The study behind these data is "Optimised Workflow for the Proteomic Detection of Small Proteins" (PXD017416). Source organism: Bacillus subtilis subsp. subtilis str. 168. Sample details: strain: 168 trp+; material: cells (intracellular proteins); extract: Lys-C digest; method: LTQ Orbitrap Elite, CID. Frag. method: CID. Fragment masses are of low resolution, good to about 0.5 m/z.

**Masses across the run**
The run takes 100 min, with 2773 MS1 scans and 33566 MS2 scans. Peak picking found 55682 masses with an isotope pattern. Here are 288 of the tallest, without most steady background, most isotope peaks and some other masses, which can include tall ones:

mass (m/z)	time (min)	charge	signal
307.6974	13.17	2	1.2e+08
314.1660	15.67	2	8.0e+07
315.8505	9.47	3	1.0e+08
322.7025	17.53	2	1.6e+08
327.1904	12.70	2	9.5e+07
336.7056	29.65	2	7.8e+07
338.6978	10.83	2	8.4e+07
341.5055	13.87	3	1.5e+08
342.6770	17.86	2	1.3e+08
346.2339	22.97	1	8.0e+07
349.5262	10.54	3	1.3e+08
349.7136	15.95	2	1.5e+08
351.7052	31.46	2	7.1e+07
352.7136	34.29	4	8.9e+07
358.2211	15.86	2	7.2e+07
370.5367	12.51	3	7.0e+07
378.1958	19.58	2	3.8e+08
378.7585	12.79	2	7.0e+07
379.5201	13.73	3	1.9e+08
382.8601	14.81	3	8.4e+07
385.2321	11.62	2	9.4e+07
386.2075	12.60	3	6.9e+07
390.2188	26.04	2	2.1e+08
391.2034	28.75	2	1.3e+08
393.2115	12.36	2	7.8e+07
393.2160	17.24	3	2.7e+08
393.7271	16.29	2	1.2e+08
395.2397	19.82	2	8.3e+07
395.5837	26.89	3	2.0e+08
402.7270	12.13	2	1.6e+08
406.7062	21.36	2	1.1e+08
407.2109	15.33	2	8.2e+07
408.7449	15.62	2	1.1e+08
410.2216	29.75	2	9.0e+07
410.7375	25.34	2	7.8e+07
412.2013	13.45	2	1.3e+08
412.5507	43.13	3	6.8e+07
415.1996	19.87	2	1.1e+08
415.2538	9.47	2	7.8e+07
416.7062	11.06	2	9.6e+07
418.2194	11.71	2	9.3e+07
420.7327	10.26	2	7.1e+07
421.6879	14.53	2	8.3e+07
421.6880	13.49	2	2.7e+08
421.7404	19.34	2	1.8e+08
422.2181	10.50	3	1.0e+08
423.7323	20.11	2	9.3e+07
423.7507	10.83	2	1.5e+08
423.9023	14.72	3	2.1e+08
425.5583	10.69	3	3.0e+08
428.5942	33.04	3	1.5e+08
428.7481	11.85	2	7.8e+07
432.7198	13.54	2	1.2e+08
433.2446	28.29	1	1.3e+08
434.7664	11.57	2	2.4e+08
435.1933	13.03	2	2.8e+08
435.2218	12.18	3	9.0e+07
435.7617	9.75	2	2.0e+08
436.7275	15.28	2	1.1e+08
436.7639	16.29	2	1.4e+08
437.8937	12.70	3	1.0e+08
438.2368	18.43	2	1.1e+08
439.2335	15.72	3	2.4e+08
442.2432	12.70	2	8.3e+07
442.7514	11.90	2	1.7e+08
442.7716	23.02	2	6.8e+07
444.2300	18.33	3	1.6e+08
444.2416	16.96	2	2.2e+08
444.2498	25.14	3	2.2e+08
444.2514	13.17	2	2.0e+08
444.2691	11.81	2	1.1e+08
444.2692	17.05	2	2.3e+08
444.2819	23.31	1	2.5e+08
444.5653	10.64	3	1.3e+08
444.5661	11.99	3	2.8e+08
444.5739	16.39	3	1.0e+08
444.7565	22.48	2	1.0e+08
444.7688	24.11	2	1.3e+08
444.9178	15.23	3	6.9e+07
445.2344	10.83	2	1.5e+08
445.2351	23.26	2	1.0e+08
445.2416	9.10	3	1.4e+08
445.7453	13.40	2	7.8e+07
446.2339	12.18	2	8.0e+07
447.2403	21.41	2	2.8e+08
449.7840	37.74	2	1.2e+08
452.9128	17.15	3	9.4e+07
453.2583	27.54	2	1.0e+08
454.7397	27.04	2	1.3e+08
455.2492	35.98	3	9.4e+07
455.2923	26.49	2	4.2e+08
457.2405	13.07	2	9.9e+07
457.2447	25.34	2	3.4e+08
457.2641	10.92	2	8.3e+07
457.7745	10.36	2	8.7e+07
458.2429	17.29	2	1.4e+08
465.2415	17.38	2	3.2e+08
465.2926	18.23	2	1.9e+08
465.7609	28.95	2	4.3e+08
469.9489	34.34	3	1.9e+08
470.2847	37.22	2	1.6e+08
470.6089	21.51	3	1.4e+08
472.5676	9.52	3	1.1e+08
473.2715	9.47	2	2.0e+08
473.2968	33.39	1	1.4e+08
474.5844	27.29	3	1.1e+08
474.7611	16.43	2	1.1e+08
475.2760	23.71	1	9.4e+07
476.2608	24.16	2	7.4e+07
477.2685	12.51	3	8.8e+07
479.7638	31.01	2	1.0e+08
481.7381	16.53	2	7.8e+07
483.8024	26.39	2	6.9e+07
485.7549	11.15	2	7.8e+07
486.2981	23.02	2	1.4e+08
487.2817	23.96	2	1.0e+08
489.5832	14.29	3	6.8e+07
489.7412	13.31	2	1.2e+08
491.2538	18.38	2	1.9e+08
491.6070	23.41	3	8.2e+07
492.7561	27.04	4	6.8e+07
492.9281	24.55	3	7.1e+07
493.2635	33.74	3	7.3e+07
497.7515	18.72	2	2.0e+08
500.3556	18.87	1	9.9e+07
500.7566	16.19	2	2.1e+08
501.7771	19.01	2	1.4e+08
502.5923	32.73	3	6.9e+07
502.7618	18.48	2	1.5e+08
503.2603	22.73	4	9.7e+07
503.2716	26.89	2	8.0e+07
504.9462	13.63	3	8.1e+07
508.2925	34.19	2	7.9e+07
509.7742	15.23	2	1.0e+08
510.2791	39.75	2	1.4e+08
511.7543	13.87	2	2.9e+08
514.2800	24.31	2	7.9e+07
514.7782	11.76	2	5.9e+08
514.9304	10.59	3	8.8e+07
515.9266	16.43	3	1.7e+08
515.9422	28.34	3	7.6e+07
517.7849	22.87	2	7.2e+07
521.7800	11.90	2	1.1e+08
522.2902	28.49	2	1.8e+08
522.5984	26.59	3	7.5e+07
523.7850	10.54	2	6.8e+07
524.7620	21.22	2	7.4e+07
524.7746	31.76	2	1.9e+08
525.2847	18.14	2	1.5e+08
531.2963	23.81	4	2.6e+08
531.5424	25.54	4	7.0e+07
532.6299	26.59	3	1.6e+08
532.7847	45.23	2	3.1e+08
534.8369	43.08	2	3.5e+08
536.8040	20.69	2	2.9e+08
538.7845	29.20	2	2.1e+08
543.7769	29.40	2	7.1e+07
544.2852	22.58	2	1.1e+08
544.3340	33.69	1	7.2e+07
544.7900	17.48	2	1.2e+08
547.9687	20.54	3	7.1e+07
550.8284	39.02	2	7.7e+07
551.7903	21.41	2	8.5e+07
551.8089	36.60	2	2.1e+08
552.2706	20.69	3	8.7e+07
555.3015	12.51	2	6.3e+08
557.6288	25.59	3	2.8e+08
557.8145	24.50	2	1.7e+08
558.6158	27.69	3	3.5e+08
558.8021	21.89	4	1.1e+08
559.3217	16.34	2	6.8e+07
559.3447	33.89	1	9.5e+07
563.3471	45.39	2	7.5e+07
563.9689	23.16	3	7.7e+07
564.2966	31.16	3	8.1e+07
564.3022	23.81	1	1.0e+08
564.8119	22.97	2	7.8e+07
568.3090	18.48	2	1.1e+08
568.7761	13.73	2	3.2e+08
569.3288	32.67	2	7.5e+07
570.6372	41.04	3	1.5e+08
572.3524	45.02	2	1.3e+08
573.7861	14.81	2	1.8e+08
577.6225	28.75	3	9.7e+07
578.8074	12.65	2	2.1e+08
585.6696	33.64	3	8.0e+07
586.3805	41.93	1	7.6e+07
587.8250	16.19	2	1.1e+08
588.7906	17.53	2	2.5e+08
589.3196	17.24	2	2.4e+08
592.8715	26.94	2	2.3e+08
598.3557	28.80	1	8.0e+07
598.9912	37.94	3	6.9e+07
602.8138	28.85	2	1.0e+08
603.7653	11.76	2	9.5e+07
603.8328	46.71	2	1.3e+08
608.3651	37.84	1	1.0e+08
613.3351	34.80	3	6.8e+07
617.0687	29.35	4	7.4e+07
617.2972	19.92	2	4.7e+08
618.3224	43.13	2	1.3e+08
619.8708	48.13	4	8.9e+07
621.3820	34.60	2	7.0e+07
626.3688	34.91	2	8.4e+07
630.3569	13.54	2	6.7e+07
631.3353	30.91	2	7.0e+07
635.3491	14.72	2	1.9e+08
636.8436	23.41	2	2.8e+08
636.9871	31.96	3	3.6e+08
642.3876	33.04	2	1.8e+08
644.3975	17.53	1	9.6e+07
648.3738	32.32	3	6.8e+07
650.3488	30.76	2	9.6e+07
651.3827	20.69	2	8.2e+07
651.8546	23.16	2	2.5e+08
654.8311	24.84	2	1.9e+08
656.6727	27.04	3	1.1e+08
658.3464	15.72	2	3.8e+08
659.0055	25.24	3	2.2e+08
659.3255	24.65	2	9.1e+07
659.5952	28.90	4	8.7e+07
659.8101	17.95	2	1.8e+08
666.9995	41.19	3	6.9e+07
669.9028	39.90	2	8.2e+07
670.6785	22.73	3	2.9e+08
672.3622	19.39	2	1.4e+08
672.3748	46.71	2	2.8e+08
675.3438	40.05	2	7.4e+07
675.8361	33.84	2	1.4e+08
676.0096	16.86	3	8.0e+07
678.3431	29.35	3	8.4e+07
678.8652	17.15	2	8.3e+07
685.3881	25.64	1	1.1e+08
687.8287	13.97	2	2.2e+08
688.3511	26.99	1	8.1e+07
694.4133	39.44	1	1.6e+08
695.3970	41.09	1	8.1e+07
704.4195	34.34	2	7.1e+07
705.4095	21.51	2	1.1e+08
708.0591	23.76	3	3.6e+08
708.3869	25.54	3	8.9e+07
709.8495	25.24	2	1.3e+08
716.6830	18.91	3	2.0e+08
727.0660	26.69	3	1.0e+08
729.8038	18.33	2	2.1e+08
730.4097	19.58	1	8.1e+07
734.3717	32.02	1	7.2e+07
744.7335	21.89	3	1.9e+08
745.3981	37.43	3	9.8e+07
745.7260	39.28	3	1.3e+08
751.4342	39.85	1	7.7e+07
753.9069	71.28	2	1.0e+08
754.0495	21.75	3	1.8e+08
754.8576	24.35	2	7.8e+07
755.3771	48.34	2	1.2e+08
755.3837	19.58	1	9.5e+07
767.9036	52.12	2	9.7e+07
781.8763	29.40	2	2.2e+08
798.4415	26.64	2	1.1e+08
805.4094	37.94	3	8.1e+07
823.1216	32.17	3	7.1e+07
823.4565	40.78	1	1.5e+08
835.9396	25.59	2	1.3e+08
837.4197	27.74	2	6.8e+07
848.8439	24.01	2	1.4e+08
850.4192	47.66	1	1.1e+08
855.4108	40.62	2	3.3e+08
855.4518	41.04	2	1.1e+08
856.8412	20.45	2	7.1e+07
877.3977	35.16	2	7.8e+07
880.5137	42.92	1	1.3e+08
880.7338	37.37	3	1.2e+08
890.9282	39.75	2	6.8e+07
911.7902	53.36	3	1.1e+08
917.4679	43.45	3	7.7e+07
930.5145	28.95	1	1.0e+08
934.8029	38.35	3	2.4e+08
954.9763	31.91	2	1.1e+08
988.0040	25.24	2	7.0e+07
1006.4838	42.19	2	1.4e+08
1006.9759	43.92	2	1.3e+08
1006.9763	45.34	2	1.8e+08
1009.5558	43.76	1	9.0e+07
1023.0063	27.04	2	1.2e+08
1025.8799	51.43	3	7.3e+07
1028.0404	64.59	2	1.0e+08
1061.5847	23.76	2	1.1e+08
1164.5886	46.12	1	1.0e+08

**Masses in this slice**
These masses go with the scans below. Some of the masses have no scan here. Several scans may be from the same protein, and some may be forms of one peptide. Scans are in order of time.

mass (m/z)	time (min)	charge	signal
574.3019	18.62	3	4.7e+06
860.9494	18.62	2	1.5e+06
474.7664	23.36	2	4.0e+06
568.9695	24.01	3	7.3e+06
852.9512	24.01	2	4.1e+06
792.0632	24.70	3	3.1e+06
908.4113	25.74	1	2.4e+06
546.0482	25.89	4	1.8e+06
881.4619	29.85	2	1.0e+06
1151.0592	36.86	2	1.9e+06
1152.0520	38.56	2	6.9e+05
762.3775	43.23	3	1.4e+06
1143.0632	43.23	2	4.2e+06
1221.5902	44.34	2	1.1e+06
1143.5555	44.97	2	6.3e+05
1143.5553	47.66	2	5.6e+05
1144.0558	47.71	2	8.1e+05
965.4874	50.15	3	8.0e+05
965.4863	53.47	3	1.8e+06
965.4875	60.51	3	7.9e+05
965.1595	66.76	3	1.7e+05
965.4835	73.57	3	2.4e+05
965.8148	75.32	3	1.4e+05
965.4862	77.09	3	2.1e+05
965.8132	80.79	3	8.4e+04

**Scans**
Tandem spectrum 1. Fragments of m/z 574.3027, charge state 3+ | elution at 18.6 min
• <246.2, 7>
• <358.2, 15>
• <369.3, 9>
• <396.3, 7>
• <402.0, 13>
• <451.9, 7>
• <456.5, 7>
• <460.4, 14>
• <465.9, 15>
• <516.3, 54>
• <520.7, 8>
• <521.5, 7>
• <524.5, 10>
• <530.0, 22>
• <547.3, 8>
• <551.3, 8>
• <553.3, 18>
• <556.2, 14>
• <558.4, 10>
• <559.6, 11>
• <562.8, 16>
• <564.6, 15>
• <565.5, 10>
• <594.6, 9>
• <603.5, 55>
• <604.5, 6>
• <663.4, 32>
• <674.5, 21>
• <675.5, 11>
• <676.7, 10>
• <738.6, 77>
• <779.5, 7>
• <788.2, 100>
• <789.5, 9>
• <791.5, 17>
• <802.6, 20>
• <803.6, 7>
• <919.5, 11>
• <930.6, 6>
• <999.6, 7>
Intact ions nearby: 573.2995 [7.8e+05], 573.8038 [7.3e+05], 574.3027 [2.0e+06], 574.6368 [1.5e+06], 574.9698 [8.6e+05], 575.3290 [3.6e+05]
Peak labels: 246.2 [y2], 369.3 [b3], 396.3 [y7²⁺], 402.0 [b7²⁺], 456.5 [b4], 460.4 [y8²⁺], 465.9 [b8²⁺], 516.3 [y5], 524.5 [y9²⁺], 530.0 [b9²⁺], 559.6 [y10²⁺], 603.5 [b5 or b10²⁺], 663.4 [y6], 674.5 [b6], 675.5 [b6 isotope], 738.6 [b13²⁺], 788.2 [b14²⁺], 791.5 [y7], 802.6 [b7], 803.6 [b7 isotope], 919.5 [y8], 930.6 [b8]
Putative peptide: RLVSFAQQQM(ox)GGRVQ
Reliability: 0.99
Next best: none
From: Small, acid-soluble spore protein B (sspB, P04832)

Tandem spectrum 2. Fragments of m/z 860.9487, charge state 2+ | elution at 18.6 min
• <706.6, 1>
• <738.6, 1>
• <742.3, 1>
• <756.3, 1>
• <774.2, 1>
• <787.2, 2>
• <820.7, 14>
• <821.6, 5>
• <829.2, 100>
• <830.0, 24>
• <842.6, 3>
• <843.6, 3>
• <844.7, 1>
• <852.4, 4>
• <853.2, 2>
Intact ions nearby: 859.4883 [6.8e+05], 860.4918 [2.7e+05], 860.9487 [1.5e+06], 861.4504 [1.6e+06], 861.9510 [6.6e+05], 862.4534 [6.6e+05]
Peak labels: nothing assigned
Putative peptide: RLVSFAQQQM(ox)GGRVQ
Reliability: 0.60
Next best: something unlisted (0.40)
From: Small, acid-soluble spore protein B (sspB, P04832), if the peptide is right

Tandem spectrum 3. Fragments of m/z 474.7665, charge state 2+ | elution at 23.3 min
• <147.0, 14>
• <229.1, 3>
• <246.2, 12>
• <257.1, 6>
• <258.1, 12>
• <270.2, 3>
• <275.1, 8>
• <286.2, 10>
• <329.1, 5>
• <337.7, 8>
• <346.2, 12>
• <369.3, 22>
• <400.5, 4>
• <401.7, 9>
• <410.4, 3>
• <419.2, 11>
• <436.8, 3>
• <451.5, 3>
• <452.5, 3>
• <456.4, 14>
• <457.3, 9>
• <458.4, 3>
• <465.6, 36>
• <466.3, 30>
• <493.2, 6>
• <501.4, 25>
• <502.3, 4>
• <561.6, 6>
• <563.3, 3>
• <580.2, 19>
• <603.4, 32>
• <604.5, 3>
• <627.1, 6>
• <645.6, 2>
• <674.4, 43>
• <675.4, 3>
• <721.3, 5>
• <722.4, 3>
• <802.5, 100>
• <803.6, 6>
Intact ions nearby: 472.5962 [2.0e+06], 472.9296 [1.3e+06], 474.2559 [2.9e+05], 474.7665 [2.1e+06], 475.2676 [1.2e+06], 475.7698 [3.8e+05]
Compared with scan 1, the neutral mass is about 772.37 Da lighter. Recurring here: scan 1's b3, b4, b6, b7 and b7²⁺. Shifted by that mass: that scan's y8 to 147.0 (y1 here).
Peak labels: 147.0 [y1], 257.1 [y2-H2O], 258.1 [y2-NH3], 270.2 [b2], 275.1 [y2], 329.1 [y3-NH3], 346.2 [y3], 369.3 [b3], 401.7 [b7²⁺], 456.4 [b4], 465.6 [precursor-H2O²⁺], 493.2 [y4], 563.3 [y5-NH3], 580.2 [y5], 603.4 [b5], 604.5 [b5 isotope], 674.4 [b6], 675.4 [b6 isotope], 802.5 [b7], 803.6 [b7 isotope]
Putative peptide: RLVSFAQQ
Reliability: 0.99
Next best: none
From: Small, acid-soluble spore protein B (sspB, P04832) (or a close relative)

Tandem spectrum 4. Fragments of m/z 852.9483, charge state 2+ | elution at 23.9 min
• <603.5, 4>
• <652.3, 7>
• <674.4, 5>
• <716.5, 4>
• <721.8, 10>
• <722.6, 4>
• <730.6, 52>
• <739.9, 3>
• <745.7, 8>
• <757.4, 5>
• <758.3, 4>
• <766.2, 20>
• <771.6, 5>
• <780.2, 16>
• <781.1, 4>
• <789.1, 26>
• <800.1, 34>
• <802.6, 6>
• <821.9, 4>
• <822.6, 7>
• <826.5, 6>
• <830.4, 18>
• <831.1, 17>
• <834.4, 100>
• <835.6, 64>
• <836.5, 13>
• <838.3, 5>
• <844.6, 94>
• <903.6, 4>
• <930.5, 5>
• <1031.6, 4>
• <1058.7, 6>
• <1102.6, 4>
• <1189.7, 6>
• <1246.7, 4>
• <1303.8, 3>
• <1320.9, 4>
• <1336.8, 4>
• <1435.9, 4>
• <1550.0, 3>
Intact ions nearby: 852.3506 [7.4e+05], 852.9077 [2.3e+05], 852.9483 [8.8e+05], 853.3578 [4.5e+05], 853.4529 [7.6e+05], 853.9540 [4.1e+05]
Compared with scan 1, the neutral mass is about 16.00 Da lighter. Recurring here: scan 1's b6, b7 and b8. Shifted by that mass, divided by the ion's charge: that scan's b13²⁺ to 730.6, b14²⁺ to 780.2, y8 to 903.6.
Peak labels: 603.5 [b5], 674.4 [b6], 730.6 [b13²⁺], 757.4 [y7-H2O], 766.2 [y14-H2O²⁺], 780.2 [b14²⁺], 802.6 [b7], 903.6 [y8], 930.5 [b8], 1031.6 [y9], 1058.7 [b9], 1102.6 [y10], 1189.7 [b10], 1246.7 [b11], 1303.8 [b12], 1336.8 [y12], 1435.9 [y13]
Putative peptide: RLVSFAQQQMGGRVQ
Reliability: 0.99
Next best: none
From: Small, acid-soluble spore protein B (sspB, P04832)

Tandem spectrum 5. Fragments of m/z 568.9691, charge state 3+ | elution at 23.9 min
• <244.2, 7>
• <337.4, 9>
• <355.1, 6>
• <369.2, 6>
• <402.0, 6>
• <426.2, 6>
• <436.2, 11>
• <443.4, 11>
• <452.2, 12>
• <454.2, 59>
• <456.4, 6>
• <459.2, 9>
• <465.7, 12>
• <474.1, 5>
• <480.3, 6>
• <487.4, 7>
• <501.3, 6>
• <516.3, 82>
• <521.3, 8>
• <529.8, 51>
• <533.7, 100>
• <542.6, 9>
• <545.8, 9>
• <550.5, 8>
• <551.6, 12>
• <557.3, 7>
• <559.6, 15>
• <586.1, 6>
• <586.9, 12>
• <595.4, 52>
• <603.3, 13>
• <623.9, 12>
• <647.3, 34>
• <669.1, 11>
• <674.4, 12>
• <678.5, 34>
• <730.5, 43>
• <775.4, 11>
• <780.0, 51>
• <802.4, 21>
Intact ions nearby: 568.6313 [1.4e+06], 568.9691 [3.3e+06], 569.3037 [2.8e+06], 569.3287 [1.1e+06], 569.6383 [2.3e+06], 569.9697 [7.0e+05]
Same neutral mass as scan 4, in a different charge state and at about the same time. Recurring here: scan 4's b5, b6, b7, b13²⁺ and b14²⁺.
Peak labels: 369.2 [b3], 402.0 [b7²⁺], 452.2 [y8²⁺], 456.4 [b4], 459.2 [y4], 465.7 [b8²⁺], 516.3 [y5], 529.8 [b9²⁺], 551.6 [y10²⁺], 595.4 [b10²⁺], 603.3 [b5], 623.9 [b11²⁺], 647.3 [y6], 669.1 [y12²⁺], 674.4 [b6], 730.5 [b13²⁺], 775.4 [y7], 780.0 [b14²⁺], 802.4 [b7]
Putative peptide: RLVSFAQQQMGGRVQ
Reliability: 0.99
Next best: none
From: Small, acid-soluble spore protein B (sspB, P04832)

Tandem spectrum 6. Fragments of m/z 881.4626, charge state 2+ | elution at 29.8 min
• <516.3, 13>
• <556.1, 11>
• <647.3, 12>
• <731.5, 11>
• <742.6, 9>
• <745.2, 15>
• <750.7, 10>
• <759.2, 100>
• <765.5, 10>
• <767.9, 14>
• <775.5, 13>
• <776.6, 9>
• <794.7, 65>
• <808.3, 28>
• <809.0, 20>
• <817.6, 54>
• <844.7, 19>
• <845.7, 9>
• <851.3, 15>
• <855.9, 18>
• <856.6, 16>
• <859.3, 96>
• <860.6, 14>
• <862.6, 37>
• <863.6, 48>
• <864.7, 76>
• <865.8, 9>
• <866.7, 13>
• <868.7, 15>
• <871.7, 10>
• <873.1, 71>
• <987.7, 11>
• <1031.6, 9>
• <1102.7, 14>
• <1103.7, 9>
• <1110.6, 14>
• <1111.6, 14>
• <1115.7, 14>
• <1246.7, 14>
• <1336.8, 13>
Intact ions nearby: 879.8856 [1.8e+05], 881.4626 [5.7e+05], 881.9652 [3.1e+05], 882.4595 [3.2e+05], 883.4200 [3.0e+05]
Compared with scan 5, the neutral mass is about 57.03 Da heavier. Shared peaks include scan 5's y5, y6 and y7. Shifted by that mass, divided by the ion's charge: that scan's b6 to 731.5, b13²⁺ to 759.2.
Peak labels: 516.3 [y5], 647.3 [y6], 731.5 [b6], 759.2 [b13²⁺], 775.5 [y7], 987.7 [b8], 1031.6 [y9], 1102.7 [y10], 1103.7 [y10 isotope], 1115.7 [b9], 1246.7 [b10], 1336.8 [y12]
Putative peptide: (cam)-RLVSFAQQQMGGRVQ
Reliability: 0.55
Next best: something unlisted (0.45)
From: Small, acid-soluble spore protein B (sspB, P04832), if the peptide is right

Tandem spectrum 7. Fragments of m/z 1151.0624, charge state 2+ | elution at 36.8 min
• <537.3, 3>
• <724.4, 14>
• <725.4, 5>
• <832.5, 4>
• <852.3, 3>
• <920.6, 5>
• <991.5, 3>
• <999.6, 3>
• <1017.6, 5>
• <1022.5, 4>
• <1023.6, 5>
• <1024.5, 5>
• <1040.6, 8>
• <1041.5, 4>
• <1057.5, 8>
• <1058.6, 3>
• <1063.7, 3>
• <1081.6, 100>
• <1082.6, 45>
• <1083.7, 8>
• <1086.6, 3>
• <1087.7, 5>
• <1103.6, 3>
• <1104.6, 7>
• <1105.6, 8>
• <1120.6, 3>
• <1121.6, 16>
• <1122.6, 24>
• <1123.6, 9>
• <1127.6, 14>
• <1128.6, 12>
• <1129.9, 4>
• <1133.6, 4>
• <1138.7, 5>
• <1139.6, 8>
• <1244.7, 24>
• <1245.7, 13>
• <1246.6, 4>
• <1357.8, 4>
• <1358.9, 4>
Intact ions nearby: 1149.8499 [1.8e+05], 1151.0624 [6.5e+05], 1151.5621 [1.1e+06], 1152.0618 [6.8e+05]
Peak labels: 537.3 [y4], 832.5 [y7-NH3], 920.6 [y8], 991.5 [y9], 1040.6 [b10-NH3], 1041.5 [b10-NH3 isotope], 1057.5 [b10], 1127.6 [y11-H2O], 1128.6 [y11-H2O isotope], 1138.7 [b11-H2O], 1139.6 [b11-NH3], 1244.7 [y12], 1245.7 [y12 isotope], 1357.8 [y13], 1358.9 [y13 isotope]
Putative peptide: ANQNSSNDLLVPGAAQAIDQM(ox)K
Reliability: 0.90
Next best: none
From: Small, acid-soluble spore protein B (sspB, P04832)

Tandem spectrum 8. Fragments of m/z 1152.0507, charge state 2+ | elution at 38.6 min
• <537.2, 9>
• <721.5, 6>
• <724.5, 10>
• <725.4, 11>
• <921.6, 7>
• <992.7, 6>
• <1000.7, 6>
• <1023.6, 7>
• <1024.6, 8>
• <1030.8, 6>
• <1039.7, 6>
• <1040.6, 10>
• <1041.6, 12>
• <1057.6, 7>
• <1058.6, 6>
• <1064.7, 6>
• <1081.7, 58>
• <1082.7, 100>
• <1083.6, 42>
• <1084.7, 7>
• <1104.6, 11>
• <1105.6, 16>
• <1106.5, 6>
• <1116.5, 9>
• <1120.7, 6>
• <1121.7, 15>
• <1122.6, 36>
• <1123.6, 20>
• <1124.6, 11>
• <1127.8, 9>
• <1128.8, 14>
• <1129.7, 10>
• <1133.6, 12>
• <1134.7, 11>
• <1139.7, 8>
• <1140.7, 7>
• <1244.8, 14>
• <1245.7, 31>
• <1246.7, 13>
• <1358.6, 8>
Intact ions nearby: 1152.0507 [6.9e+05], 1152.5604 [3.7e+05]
Peak labels: 537.2 [y4], 721.5 [y6], 921.6 [y8], 992.7 [y9], 1040.6 [b10-H2O], 1041.6 [b10-NH3], 1116.5 [y21²⁺], 1139.7 [b11-H2O], 1140.7 [b11-H2O isotope], 1245.7 [y12], 1246.7 [y12 isotope], 1358.6 [y13]
Putative peptide: ANQNSSN(deam)DLLVPGAAQ(deam)AIDQM(ox)K
Reliability: 0.15
Next best: AN(deam)QNSSNDLLVPGAAQ(deam)AIDQM(ox)K (0.15); ANQN(deam)SSNDLLVPGAAQ(deam)AIDQM(ox)K (0.15); ANQNSSNDLLVPGAAQ(deam)AIDQM(ox)K picked at isotope +1 (0.15); something unlisted (0.40)
From: Small, acid-soluble spore protein B (sspB, P04832), if the peptide is right

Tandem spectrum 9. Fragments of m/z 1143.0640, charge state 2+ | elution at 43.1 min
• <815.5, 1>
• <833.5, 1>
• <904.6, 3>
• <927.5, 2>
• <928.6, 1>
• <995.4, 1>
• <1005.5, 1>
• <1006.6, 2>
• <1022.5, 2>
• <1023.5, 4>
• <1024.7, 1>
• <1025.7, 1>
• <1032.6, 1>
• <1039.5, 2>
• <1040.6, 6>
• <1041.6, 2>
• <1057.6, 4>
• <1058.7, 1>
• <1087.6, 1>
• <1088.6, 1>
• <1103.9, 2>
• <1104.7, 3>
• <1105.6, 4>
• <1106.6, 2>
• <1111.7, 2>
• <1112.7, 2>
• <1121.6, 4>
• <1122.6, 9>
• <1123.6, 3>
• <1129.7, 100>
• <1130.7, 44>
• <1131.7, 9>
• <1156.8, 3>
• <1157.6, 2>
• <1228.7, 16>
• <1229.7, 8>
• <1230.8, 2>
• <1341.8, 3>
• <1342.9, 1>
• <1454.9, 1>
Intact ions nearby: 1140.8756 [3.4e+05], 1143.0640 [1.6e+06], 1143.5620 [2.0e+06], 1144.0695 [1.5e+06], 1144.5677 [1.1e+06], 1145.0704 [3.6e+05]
Compared with scan 7, the neutral mass is about 16.00 Da lighter. The peaks in common include scan 7's b10. Moved by the same mass: scan 7's y8 to 904.6, y12 to 1228.7, y13 to 1341.8.
Peak labels: 833.5 [y7], 904.6 [y8], 927.5 [b9-NH3], 928.6 [b9-NH3 isotope], 1032.6 [y10], 1039.5 [b10-H2O], 1040.6 [b10-NH3], 1041.6 [b10-NH3 isotope], 1057.6 [b10], 1058.7 [b10 isotope], 1112.7 [y11-NH3], 1129.7 [y11], 1130.7 [y11 isotope], 1156.8 [b11], 1228.7 [y12], 1229.7 [y12 isotope], 1341.8 [y13], 1342.9 [y13 isotope]
Putative peptide: ANQNSSNDLLVPGAAQAIDQMK
Reliability: 0.90
Next best: none
From: Small, acid-soluble spore protein B (sspB, P04832)

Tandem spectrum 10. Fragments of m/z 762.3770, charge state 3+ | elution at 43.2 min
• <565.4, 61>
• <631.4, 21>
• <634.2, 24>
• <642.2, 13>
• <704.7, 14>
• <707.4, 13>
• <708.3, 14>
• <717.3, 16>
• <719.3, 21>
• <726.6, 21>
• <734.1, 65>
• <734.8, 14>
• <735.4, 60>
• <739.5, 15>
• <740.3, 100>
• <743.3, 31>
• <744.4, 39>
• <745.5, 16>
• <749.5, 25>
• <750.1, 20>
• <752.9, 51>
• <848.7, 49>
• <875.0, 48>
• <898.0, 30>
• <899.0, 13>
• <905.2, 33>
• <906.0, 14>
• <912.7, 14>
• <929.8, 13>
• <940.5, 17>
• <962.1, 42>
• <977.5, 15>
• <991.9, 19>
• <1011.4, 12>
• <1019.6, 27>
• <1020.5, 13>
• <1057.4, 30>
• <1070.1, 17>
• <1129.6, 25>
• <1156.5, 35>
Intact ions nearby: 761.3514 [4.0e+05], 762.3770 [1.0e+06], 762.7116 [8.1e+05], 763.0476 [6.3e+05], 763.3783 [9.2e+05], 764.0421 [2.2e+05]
Same neutral mass as scan 9, in a different charge state and at about the same time. Shared peaks include that scan's b10, b11 and y11.
Peak labels: 565.4 [y11²⁺], 634.2 [y5], 929.8 [y18²⁺], 940.5 [b19²⁺], 1057.4 [b10], 1070.1 [b21²⁺], 1129.6 [y11], 1156.5 [b11]
Putative peptide: ANQNSSNDLLVPGAAQAIDQMK
Reliability: 0.60
Next best: something unlisted (0.40)
From: Small, acid-soluble spore protein B (sspB, P04832), if the peptide is right

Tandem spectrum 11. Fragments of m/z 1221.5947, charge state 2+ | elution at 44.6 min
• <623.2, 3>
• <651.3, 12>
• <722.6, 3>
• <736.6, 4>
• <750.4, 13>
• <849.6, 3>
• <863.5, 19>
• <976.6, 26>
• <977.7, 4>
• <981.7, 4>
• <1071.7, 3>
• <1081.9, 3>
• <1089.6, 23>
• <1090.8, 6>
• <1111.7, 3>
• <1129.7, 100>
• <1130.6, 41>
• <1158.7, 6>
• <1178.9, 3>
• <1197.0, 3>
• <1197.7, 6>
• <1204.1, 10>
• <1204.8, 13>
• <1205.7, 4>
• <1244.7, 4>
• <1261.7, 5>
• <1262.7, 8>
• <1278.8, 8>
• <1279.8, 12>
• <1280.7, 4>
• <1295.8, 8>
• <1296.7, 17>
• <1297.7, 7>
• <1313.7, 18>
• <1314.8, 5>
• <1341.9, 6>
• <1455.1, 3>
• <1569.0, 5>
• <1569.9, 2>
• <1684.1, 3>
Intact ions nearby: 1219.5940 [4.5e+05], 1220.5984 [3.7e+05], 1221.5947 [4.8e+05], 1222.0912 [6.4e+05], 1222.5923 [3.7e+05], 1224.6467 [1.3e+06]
Peak labels: 1111.7 [y11-H2O], 1129.7 [y11], 1130.6 [y11 isotope], 1197.7 [b11-NH3], 1295.8 [b12-H2O], 1296.7 [b12-NH3], 1297.7 [b12-NH3 isotope], 1313.7 [b12], 1314.8 [b12 isotope], 1341.9 [y13], 1684.1 [y16]
Putative peptide: (+26)-MANQNSSNDLLVPGAAQAIDQMK
Reliability: 0.30
Next best: something unlisted (0.70)
From: Small, acid-soluble spore protein B (sspB, P04832), if the peptide is right

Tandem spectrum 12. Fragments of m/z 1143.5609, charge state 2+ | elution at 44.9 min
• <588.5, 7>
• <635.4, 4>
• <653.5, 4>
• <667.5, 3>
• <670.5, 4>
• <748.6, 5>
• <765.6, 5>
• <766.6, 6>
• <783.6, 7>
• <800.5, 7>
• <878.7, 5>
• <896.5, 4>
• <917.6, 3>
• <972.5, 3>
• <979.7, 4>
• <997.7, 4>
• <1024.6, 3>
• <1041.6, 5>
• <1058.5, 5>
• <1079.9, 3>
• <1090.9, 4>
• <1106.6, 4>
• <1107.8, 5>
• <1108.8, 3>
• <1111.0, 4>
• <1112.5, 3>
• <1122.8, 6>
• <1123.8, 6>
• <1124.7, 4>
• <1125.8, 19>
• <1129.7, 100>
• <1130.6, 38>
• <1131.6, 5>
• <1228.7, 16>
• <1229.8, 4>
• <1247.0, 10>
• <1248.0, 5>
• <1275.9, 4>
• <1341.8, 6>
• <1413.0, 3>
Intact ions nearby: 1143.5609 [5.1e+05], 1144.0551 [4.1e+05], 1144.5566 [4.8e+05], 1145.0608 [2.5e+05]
Peak labels: 917.6 [a9], 1041.6 [b10-NH3], 1058.5 [b10], 1129.7 [y11], 1130.6 [y11 isotope], 1228.7 [y12], 1229.8 [y12 isotope], 1341.8 [y13]
Putative peptide: ANQNSSN(deam)DLLVPGAAQAIDQMK
Reliability: 0.15
Next best: ANQN(deam)SSNDLLVPGAAQAIDQMK (0.15); AN(deam)QNSSNDLLVPGAAQAIDQMK (0.15); ANQ(deam)NSSNDLLVPGAAQAIDQMK (0.10); something unlisted (0.45)
These differ only in where the modification sits.
From: Small, acid-soluble spore protein B (sspB, P04832), if the peptide is right

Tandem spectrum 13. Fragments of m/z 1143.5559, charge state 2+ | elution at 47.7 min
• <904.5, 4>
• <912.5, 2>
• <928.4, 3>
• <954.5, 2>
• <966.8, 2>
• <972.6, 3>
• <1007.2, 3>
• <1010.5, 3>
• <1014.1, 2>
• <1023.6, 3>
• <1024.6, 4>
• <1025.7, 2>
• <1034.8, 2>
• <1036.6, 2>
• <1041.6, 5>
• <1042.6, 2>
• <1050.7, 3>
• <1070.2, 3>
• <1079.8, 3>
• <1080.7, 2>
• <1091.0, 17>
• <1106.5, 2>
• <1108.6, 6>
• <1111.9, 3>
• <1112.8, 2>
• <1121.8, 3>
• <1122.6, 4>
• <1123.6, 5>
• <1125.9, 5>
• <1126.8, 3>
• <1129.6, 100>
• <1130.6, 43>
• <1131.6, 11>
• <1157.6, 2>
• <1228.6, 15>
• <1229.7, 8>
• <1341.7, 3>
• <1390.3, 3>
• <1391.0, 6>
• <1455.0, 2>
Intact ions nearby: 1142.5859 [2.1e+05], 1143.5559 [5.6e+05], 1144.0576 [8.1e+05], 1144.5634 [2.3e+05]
Peak labels: 904.5 [y8], 928.4 [b9-NH3], 1041.6 [b10-NH3], 1042.6 [b10-NH3 isotope], 1129.6 [y11], 1130.6 [y11 isotope], 1157.6 [b11], 1228.6 [y12], 1229.7 [y12 isotope], 1341.7 [y13], 1455.0 [y14]
Putative peptide: ANQN(deam)SSNDLLVPGAAQAIDQMK
Reliability: 0.25
Next best: AN(deam)QNSSNDLLVPGAAQAIDQMK (0.25); ANQNSSN(deam)DLLVPGAAQAIDQMK (0.20); ANQ(deam)NSSNDLLVPGAAQAIDQMK (0.20); something unlisted (0.10)
These differ only in where the modification sits.
From: Small, acid-soluble spore protein B (sspB, P04832)

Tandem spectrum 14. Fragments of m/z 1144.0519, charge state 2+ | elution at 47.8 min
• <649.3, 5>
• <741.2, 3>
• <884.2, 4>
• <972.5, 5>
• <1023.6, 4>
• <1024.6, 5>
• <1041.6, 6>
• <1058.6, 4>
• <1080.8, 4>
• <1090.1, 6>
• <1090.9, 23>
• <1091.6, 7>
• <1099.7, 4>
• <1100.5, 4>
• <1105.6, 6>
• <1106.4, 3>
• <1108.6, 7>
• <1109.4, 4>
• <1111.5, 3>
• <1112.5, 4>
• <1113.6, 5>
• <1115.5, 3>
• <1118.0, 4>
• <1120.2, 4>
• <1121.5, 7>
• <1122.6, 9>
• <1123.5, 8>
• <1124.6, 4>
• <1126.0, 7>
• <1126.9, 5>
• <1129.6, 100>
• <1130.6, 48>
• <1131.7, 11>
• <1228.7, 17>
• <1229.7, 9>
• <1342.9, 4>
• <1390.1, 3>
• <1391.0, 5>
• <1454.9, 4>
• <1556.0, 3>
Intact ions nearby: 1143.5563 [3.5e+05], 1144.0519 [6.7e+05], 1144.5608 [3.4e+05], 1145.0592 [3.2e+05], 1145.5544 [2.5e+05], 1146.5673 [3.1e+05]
Peak labels: 1041.6 [b10-NH3], 1058.6 [b10], 1111.5 [y11-H2O], 1112.5 [y11-NH3], 1129.6 [y11], 1130.6 [y11 isotope], 1228.7 [y12], 1229.7 [y12 isotope], 1454.9 [y14]
Putative peptide: ANQNSSN(deam)DLLVPGAAQAIDQMK picked at isotope +1
Reliability: 0.25
Next best: something unlisted (0.75)
From: Small, acid-soluble spore protein B (sspB, P04832), if the peptide is right

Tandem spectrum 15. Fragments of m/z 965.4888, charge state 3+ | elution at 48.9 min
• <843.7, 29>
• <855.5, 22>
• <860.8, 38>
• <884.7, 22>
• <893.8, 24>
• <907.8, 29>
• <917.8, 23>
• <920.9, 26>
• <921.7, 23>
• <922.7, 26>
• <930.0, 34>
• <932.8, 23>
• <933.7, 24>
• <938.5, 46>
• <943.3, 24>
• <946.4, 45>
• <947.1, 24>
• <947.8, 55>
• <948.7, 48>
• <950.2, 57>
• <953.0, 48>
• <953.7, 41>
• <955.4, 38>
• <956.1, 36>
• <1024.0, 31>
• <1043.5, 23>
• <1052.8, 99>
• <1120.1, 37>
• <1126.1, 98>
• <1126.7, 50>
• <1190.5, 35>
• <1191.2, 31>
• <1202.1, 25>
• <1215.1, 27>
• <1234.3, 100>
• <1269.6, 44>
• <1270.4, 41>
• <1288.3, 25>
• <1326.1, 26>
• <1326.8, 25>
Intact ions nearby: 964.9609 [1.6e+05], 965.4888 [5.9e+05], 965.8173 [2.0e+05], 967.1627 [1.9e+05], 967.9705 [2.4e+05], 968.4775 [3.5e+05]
Peak labels: 860.8 [y18²⁺], 884.7 [y27³⁺], 917.8 [y19²⁺], 922.7 [b18-H2O²⁺], 946.4 [b9], 1024.0 [y21²⁺ or b20²⁺], 1052.8 [y22²⁺ or b21²⁺], 1126.1 [y23²⁺], 1190.5 [y24²⁺], 1234.3 [y25²⁺], 1269.6 [y26²⁺], 1326.1 [y27²⁺]
Putative peptide: LEIASEFGVNLGADTTSRANGSVGGEITK picked at isotope +1
Reliability: 0.90
Next best: none
From: Small, acid-soluble spore protein B (sspB, P04832) (or a close relative)

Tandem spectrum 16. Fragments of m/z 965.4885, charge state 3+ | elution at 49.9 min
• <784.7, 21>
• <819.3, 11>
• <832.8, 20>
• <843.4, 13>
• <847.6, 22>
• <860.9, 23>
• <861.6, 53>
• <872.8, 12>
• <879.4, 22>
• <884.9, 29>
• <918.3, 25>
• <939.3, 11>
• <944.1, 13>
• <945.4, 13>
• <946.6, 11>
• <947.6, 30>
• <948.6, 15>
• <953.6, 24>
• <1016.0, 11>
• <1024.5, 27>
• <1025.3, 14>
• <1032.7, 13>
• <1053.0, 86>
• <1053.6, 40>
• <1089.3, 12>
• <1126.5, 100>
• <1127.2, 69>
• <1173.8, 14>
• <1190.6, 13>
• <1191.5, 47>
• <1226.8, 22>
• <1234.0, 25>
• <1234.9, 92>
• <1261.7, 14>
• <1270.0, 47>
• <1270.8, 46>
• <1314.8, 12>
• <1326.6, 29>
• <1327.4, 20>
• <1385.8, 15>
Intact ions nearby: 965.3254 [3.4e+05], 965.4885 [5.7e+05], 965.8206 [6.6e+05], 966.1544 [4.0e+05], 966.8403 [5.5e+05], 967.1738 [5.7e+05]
Peak labels: 832.8 [y17²⁺], 847.6 [y9 or b8], 861.6 [y18²⁺], 884.9 [y27³⁺], 918.3 [y19²⁺], 1024.5 [b20²⁺ or y21²⁺], 1053.0 [y22²⁺ or b21²⁺], 1126.5 [y23²⁺], 1191.5 [y24²⁺], 1234.9 [y25²⁺], 1270.0 [y26²⁺], 1326.6 [y27²⁺]
Putative peptide: LEIASEFGVNLGADTTSRAN(deam)GSVGGEITK
Reliability: 0.85
Next best: something unlisted (0.15)
From: Small, acid-soluble spore protein B (sspB, P04832) (or a close relative)

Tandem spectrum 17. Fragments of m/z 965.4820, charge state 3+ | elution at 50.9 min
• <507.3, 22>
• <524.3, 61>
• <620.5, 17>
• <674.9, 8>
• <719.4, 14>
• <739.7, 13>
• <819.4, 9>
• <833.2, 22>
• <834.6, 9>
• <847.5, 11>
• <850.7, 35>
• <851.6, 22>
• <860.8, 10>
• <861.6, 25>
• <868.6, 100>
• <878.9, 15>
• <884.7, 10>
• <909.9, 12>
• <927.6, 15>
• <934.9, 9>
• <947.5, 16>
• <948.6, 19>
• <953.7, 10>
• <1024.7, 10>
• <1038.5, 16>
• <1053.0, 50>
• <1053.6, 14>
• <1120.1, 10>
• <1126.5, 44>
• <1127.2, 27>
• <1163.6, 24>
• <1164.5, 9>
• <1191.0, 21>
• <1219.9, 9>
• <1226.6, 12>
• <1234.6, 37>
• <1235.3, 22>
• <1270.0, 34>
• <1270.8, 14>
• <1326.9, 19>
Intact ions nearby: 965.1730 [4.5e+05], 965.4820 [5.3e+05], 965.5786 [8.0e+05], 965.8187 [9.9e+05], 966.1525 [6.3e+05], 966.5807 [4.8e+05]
Peak labels: 833.2 [y17²⁺], 847.5 [y9 or b8], 861.6 [y18²⁺], 1024.7 [y21²⁺ or b20²⁺], 1053.0 [y22²⁺ or b21²⁺], 1126.5 [y23²⁺], 1191.0 [y24²⁺], 1234.6 [y25²⁺], 1270.0 [y26²⁺], 1326.9 [y27²⁺]
Putative peptide: LEIASEFGVNLGADTTSRAN(deam)GSVGGEITK
Reliability: 0.35
Next best: something unlisted (0.65)
From: Small, acid-soluble spore protein B (sspB, P04832) (or a close relative), if the peptide is right

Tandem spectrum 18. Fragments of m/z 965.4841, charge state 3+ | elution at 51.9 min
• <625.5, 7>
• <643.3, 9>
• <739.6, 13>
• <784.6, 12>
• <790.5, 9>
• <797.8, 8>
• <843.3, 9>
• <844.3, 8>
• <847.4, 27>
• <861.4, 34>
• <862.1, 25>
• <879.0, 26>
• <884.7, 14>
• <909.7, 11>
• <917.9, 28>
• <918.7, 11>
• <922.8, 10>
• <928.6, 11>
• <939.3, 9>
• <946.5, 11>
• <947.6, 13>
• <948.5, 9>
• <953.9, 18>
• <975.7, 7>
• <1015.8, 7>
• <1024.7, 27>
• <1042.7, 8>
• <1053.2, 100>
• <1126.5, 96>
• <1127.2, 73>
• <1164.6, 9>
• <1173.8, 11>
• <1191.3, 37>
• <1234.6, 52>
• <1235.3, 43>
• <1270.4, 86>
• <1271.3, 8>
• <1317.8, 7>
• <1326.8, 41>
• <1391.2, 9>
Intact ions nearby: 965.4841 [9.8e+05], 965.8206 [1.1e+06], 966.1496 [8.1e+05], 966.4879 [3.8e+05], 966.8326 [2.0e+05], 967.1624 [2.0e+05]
Same precursor as scan 16, but 2 min later. Shared peaks include scan 16's y18²⁺, y19²⁺, y23²⁺, y24²⁺, y25²⁺, y26²⁺ and y27²⁺.
Peak labels: 625.5 [b6-H2O], 643.3 [b6], 790.5 [y8 or b7], 797.8 [y16²⁺], 847.4 [y9 or b8], 861.4 [y18²⁺], 917.9 [y19²⁺], 922.8 [b18-H2O²⁺], 928.6 [b9-H2O], 946.5 [b9], 1024.7 [y21²⁺ or b20²⁺], 1042.7 [b10-H2O], 1053.2 [y22²⁺ or b21²⁺], 1126.5 [y23²⁺], 1173.8 [b11], 1191.3 [y24²⁺], 1234.6 [y25²⁺], 1270.4 [y26²⁺], 1317.8 [y27-H2O²⁺], 1326.8 [y27²⁺], 1391.2 [y28²⁺]
Putative peptide: LEIASEFGVNLGADTTSRAN(deam)GSVGGEITK
Reliability: 0.95
Next best: none
From: Small, acid-soluble spore protein B (sspB, P04832) (or a close relative)

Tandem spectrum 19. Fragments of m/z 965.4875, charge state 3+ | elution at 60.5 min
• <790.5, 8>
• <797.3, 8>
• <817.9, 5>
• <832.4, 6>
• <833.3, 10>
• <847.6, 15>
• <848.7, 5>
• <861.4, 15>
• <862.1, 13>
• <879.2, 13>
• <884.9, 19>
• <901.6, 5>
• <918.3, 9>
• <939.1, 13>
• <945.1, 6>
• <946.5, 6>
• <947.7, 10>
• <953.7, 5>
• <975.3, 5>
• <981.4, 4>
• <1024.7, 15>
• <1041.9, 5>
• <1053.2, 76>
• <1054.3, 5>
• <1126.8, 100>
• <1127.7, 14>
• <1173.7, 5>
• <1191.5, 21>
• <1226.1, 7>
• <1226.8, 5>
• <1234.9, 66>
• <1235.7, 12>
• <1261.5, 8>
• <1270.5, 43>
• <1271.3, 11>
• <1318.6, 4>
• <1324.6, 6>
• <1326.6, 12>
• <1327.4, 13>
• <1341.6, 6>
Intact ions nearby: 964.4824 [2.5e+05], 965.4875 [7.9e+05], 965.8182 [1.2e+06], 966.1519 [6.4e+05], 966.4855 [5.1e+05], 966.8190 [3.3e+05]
Same precursor as scan 16, but 11 min later. Shared peaks include scan 16's y18²⁺, y19²⁺, y23²⁺, y24²⁺, y25²⁺, y26²⁺, y27²⁺ and y27³⁺.
Peak labels: 833.3 [y17²⁺], 847.6 [y9 or b8], 861.4 [y18²⁺], 884.9 [y27³⁺], 918.3 [y19²⁺], 946.5 [b9], 975.3 [y20²⁺], 1024.7 [y21²⁺ or b20²⁺], 1053.2 [y22²⁺ or b21²⁺], 1126.8 [y23²⁺], 1173.7 [b11], 1191.5 [y24²⁺], 1234.9 [y25²⁺], 1270.5 [y26²⁺], 1326.6 [y27²⁺]
Putative peptide: LEIASEFGVNLGADTTSRAN(deam)GSVGGEITK
Reliability: 0.85
Next best: something unlisted (0.15)
From: Small, acid-soluble spore protein B (sspB, P04832) (or a close relative)

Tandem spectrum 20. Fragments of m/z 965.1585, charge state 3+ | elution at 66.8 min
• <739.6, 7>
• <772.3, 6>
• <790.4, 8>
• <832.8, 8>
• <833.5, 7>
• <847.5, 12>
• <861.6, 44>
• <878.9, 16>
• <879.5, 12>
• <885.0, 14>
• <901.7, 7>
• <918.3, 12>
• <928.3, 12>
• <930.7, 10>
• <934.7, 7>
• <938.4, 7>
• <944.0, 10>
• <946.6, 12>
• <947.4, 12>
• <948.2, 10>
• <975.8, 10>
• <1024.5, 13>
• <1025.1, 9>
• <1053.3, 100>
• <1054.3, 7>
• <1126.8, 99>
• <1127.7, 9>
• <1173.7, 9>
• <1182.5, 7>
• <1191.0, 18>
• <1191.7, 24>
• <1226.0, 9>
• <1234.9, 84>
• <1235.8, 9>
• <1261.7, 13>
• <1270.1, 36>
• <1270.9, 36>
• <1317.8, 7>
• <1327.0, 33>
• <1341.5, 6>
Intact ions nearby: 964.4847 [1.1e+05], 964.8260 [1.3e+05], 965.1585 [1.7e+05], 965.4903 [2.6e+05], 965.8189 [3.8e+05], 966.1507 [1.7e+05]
Against scan 18, the neutral mass is about 0.98 Da lighter. Shared peaks include scan 18's b9, b11 and y24²⁺.
Peak labels: 739.6 [y15²⁺], 790.4 [y8 or b7], 832.8 [y17²⁺], 847.5 [y9 or b8], 946.6 [b9], 1024.5 [y21²⁺ or b20²⁺], 1173.7 [b11], 1191.0 [y24²⁺]
Putative peptide: LEIASEFGVNLGADTTSRANGSVGGEITK
Reliability: 0.80
Next best: something unlisted (0.20)
From: Small, acid-soluble spore protein B (sspB, P04832) (or a close relative), if the peptide is right

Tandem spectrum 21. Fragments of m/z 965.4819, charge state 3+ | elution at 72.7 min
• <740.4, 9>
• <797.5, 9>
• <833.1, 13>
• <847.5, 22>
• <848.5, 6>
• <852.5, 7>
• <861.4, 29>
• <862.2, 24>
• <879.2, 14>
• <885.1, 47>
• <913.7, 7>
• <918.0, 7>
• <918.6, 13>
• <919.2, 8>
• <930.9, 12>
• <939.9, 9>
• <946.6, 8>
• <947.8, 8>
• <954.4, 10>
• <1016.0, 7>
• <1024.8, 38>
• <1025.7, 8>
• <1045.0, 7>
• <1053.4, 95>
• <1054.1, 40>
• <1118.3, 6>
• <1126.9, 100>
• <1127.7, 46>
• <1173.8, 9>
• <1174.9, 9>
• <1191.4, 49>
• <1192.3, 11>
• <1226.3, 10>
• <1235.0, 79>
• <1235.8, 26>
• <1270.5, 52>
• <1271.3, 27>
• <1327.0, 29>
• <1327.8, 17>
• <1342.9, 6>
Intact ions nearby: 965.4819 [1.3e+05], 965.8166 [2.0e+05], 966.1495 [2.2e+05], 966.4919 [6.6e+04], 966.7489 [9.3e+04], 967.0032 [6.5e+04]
The same precursor as scan 18, but 21 min later. The peaks in common include scan 18's y16²⁺, y18²⁺, y19²⁺, y23²⁺, y24²⁺, y25²⁺, y26²⁺ and y27²⁺.
Peak labels: 740.4 [y15²⁺], 797.5 [y16²⁺], 833.1 [y17²⁺], 847.5 [y9 or b8], 852.5 [y18-H2O²⁺], 861.4 [y18²⁺], 885.1 [y27³⁺], 918.0 [y19²⁺], 946.6 [b9], 1024.8 [y21²⁺ or b20²⁺], 1053.4 [y22²⁺ or b21²⁺], 1126.9 [y23²⁺], 1173.8 [b11], 1191.4 [y24²⁺], 1235.0 [y25²⁺], 1270.5 [y26²⁺], 1327.0 [y27²⁺]
Putative peptide: LEIASEFGVNLGADTTSRAN(deam)GSVGGEITK
Reliability: 0.80
Next best: something unlisted (0.20)
From: Small, acid-soluble spore protein B (sspB, P04832) (or a close relative), if the peptide is right

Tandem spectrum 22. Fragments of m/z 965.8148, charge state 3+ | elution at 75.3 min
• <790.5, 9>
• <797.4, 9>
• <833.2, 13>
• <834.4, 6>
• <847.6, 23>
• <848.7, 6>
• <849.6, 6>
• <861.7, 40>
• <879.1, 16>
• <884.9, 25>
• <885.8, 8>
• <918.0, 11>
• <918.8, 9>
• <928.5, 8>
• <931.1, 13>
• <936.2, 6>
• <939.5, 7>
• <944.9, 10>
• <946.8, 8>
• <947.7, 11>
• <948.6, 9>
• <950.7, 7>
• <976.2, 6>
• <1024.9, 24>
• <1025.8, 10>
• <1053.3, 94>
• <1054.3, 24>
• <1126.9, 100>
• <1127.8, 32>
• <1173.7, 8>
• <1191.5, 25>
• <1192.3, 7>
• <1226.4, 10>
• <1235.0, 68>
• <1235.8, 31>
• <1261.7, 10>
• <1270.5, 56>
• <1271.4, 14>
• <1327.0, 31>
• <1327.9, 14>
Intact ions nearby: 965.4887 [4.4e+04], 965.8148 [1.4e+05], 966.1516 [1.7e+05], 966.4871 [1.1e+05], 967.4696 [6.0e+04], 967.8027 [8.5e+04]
Relative to scan 16, this peptide measures about 0.98 Da heavier. Recurring here: scan 16's y17²⁺, y18²⁺, y19²⁺, y23²⁺, y24²⁺, y25²⁺, y26²⁺ and y27²⁺.
Peak labels: 790.5 [y8 or b7], 797.4 [y16²⁺], 833.2 [y17²⁺], 847.6 [y9 or b8], 861.7 [y18²⁺], 918.0 [y19²⁺], 928.5 [b9-H2O or y28³⁺], 1024.9 [b20²⁺ or y21²⁺], 1053.3 [b21²⁺ or y22²⁺], 1126.9 [y23²⁺], 1191.5 [y24²⁺], 1235.0 [y25²⁺], 1270.5 [y26²⁺], 1327.0 [y27²⁺]
Putative peptide: LEIASEFGVN(deam)LGADTTSRAN(deam)GSVGGEITK
Reliability: 0.80
Next best: something unlisted (0.20)
From: Small, acid-soluble spore protein B (sspB, P04832) (or a close relative), if the peptide is right

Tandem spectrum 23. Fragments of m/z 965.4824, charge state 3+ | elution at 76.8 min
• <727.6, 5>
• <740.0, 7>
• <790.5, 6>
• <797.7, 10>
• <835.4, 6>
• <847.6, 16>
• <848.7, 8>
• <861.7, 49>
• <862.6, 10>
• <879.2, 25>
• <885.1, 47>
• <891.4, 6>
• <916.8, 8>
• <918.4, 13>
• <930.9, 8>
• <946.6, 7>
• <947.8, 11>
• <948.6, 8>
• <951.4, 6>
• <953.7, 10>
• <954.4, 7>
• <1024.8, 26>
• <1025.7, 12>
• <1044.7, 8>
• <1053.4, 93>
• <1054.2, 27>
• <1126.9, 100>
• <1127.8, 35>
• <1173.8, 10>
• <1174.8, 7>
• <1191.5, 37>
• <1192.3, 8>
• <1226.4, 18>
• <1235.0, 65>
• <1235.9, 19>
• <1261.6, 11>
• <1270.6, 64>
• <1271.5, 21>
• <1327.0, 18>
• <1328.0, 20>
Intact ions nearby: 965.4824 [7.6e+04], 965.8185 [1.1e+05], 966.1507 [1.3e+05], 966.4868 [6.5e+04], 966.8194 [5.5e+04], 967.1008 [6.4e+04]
Same precursor as scan 18, but 25 min later. Recurring here: scan 18's b11, y16²⁺, y18²⁺, y23²⁺, y24²⁺, y25²⁺, y26²⁺ and y27²⁺.
Peak labels: 740.0 [y15²⁺], 797.7 [y16²⁺], 847.6 [y9 or b8], 861.7 [y18²⁺], 885.1 [y27³⁺], 918.4 [y19²⁺], 946.6 [b9], 1024.8 [y21²⁺ or b20²⁺], 1053.4 [y22²⁺ or b21²⁺], 1126.9 [y23²⁺], 1173.8 [b11], 1191.5 [y24²⁺], 1235.0 [y25²⁺], 1270.6 [y26²⁺], 1327.0 [y27²⁺]
Putative peptide: LEIASEFGVNLGADTTSRAN(deam)GSVGGEITK
Reliability: 0.90
Next best: none
From: Small, acid-soluble spore protein B (sspB, P04832) (or a close relative)

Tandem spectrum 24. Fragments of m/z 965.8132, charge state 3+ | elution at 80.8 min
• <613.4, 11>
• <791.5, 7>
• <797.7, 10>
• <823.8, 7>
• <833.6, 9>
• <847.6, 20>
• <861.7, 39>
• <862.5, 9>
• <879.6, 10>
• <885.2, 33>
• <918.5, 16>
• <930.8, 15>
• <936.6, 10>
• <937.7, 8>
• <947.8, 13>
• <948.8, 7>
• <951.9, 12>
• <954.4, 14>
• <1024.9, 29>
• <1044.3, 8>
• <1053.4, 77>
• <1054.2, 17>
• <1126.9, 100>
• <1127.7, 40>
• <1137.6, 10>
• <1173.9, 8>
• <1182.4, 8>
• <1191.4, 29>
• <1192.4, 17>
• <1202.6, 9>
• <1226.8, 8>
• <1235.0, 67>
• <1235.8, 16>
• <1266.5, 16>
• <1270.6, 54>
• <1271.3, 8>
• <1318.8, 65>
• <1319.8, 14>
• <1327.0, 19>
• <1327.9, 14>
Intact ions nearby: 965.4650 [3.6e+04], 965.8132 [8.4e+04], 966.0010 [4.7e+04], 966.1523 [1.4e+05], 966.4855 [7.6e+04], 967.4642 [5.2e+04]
Peak labels: nothing assigned
Putative peptide: no reliable match

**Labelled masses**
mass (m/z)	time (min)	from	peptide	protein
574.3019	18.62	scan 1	RLVSFAQQQM(ox)GGRVQ	sspB
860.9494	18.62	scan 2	RLVSFAQQQM(ox)GGRVQ (uncertain)	sspB, if the peptide is right
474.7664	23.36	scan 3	RLVSFAQQ	sspB (or a close relative)
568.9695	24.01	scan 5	RLVSFAQQQMGGRVQ	sspB
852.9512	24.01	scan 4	RLVSFAQQQMGGRVQ	sspB
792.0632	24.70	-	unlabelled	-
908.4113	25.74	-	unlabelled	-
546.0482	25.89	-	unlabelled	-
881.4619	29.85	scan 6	(cam)-RLVSFAQQQMGGRVQ (uncertain)	sspB, if the peptide is right
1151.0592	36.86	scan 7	ANQNSSNDLLVPGAAQAIDQM(ox)K	sspB
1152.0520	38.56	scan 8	ANQNSSN(deam)DLLVPGAAQ(deam)AIDQM(ox)K (only a guess)	sspB, if the peptide is right
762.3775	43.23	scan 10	ANQNSSNDLLVPGAAQAIDQMK (uncertain)	sspB, if the peptide is right
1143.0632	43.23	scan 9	ANQNSSNDLLVPGAAQAIDQMK	sspB
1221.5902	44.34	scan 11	(+26)-MANQNSSNDLLVPGAAQAIDQMK (only a guess)	sspB, if the peptide is right
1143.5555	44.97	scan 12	ANQNSSN(deam)DLLVPGAAQAIDQMK (only a guess)	sspB, if the peptide is right
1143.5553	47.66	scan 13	ANQN(deam)SSNDLLVPGAAQAIDQMK (site uncertain)	sspB
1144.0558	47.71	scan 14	ANQNSSN(deam)DLLVPGAAQAIDQMK picked at isotope +1 (only a guess)	sspB, if the peptide is right
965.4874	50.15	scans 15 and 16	LEIASEFGVNLGADTTSRANGSVGGEITK picked at isotope +1	sspB (or a close relative)
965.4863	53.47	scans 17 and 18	LEIASEFGVNLGADTTSRAN(deam)GSVGGEITK	sspB (or a close relative)
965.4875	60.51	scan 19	LEIASEFGVNLGADTTSRAN(deam)GSVGGEITK	sspB (or a close relative)
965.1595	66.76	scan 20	LEIASEFGVNLGADTTSRANGSVGGEITK (uncertain)	sspB (or a close relative), if the peptide is right
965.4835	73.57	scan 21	LEIASEFGVNLGADTTSRAN(deam)GSVGGEITK (uncertain)	sspB (or a close relative), if the peptide is right
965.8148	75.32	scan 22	LEIASEFGVN(deam)LGADTTSRAN(deam)GSVGGEITK (uncertain)	sspB (or a close relative), if the peptide is right
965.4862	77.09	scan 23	LEIASEFGVNLGADTTSRAN(deam)GSVGGEITK	sspB (or a close relative)
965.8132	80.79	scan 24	unlabelled	-

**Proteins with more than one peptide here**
- Scans 1, 3, 4, 5, 7, 9, 13, 15, 16, 18, 19 and 23: 4 peptides of Small, acid-soluble spore protein B (sspB, P04832). These scans cover residues 2-67 of its 67 residues. 2 of the peptides could also come from a close relative. Scans 2, 6, 8, 10, 11, 12, 14, 17, 20, 21 and 22 may belong here too.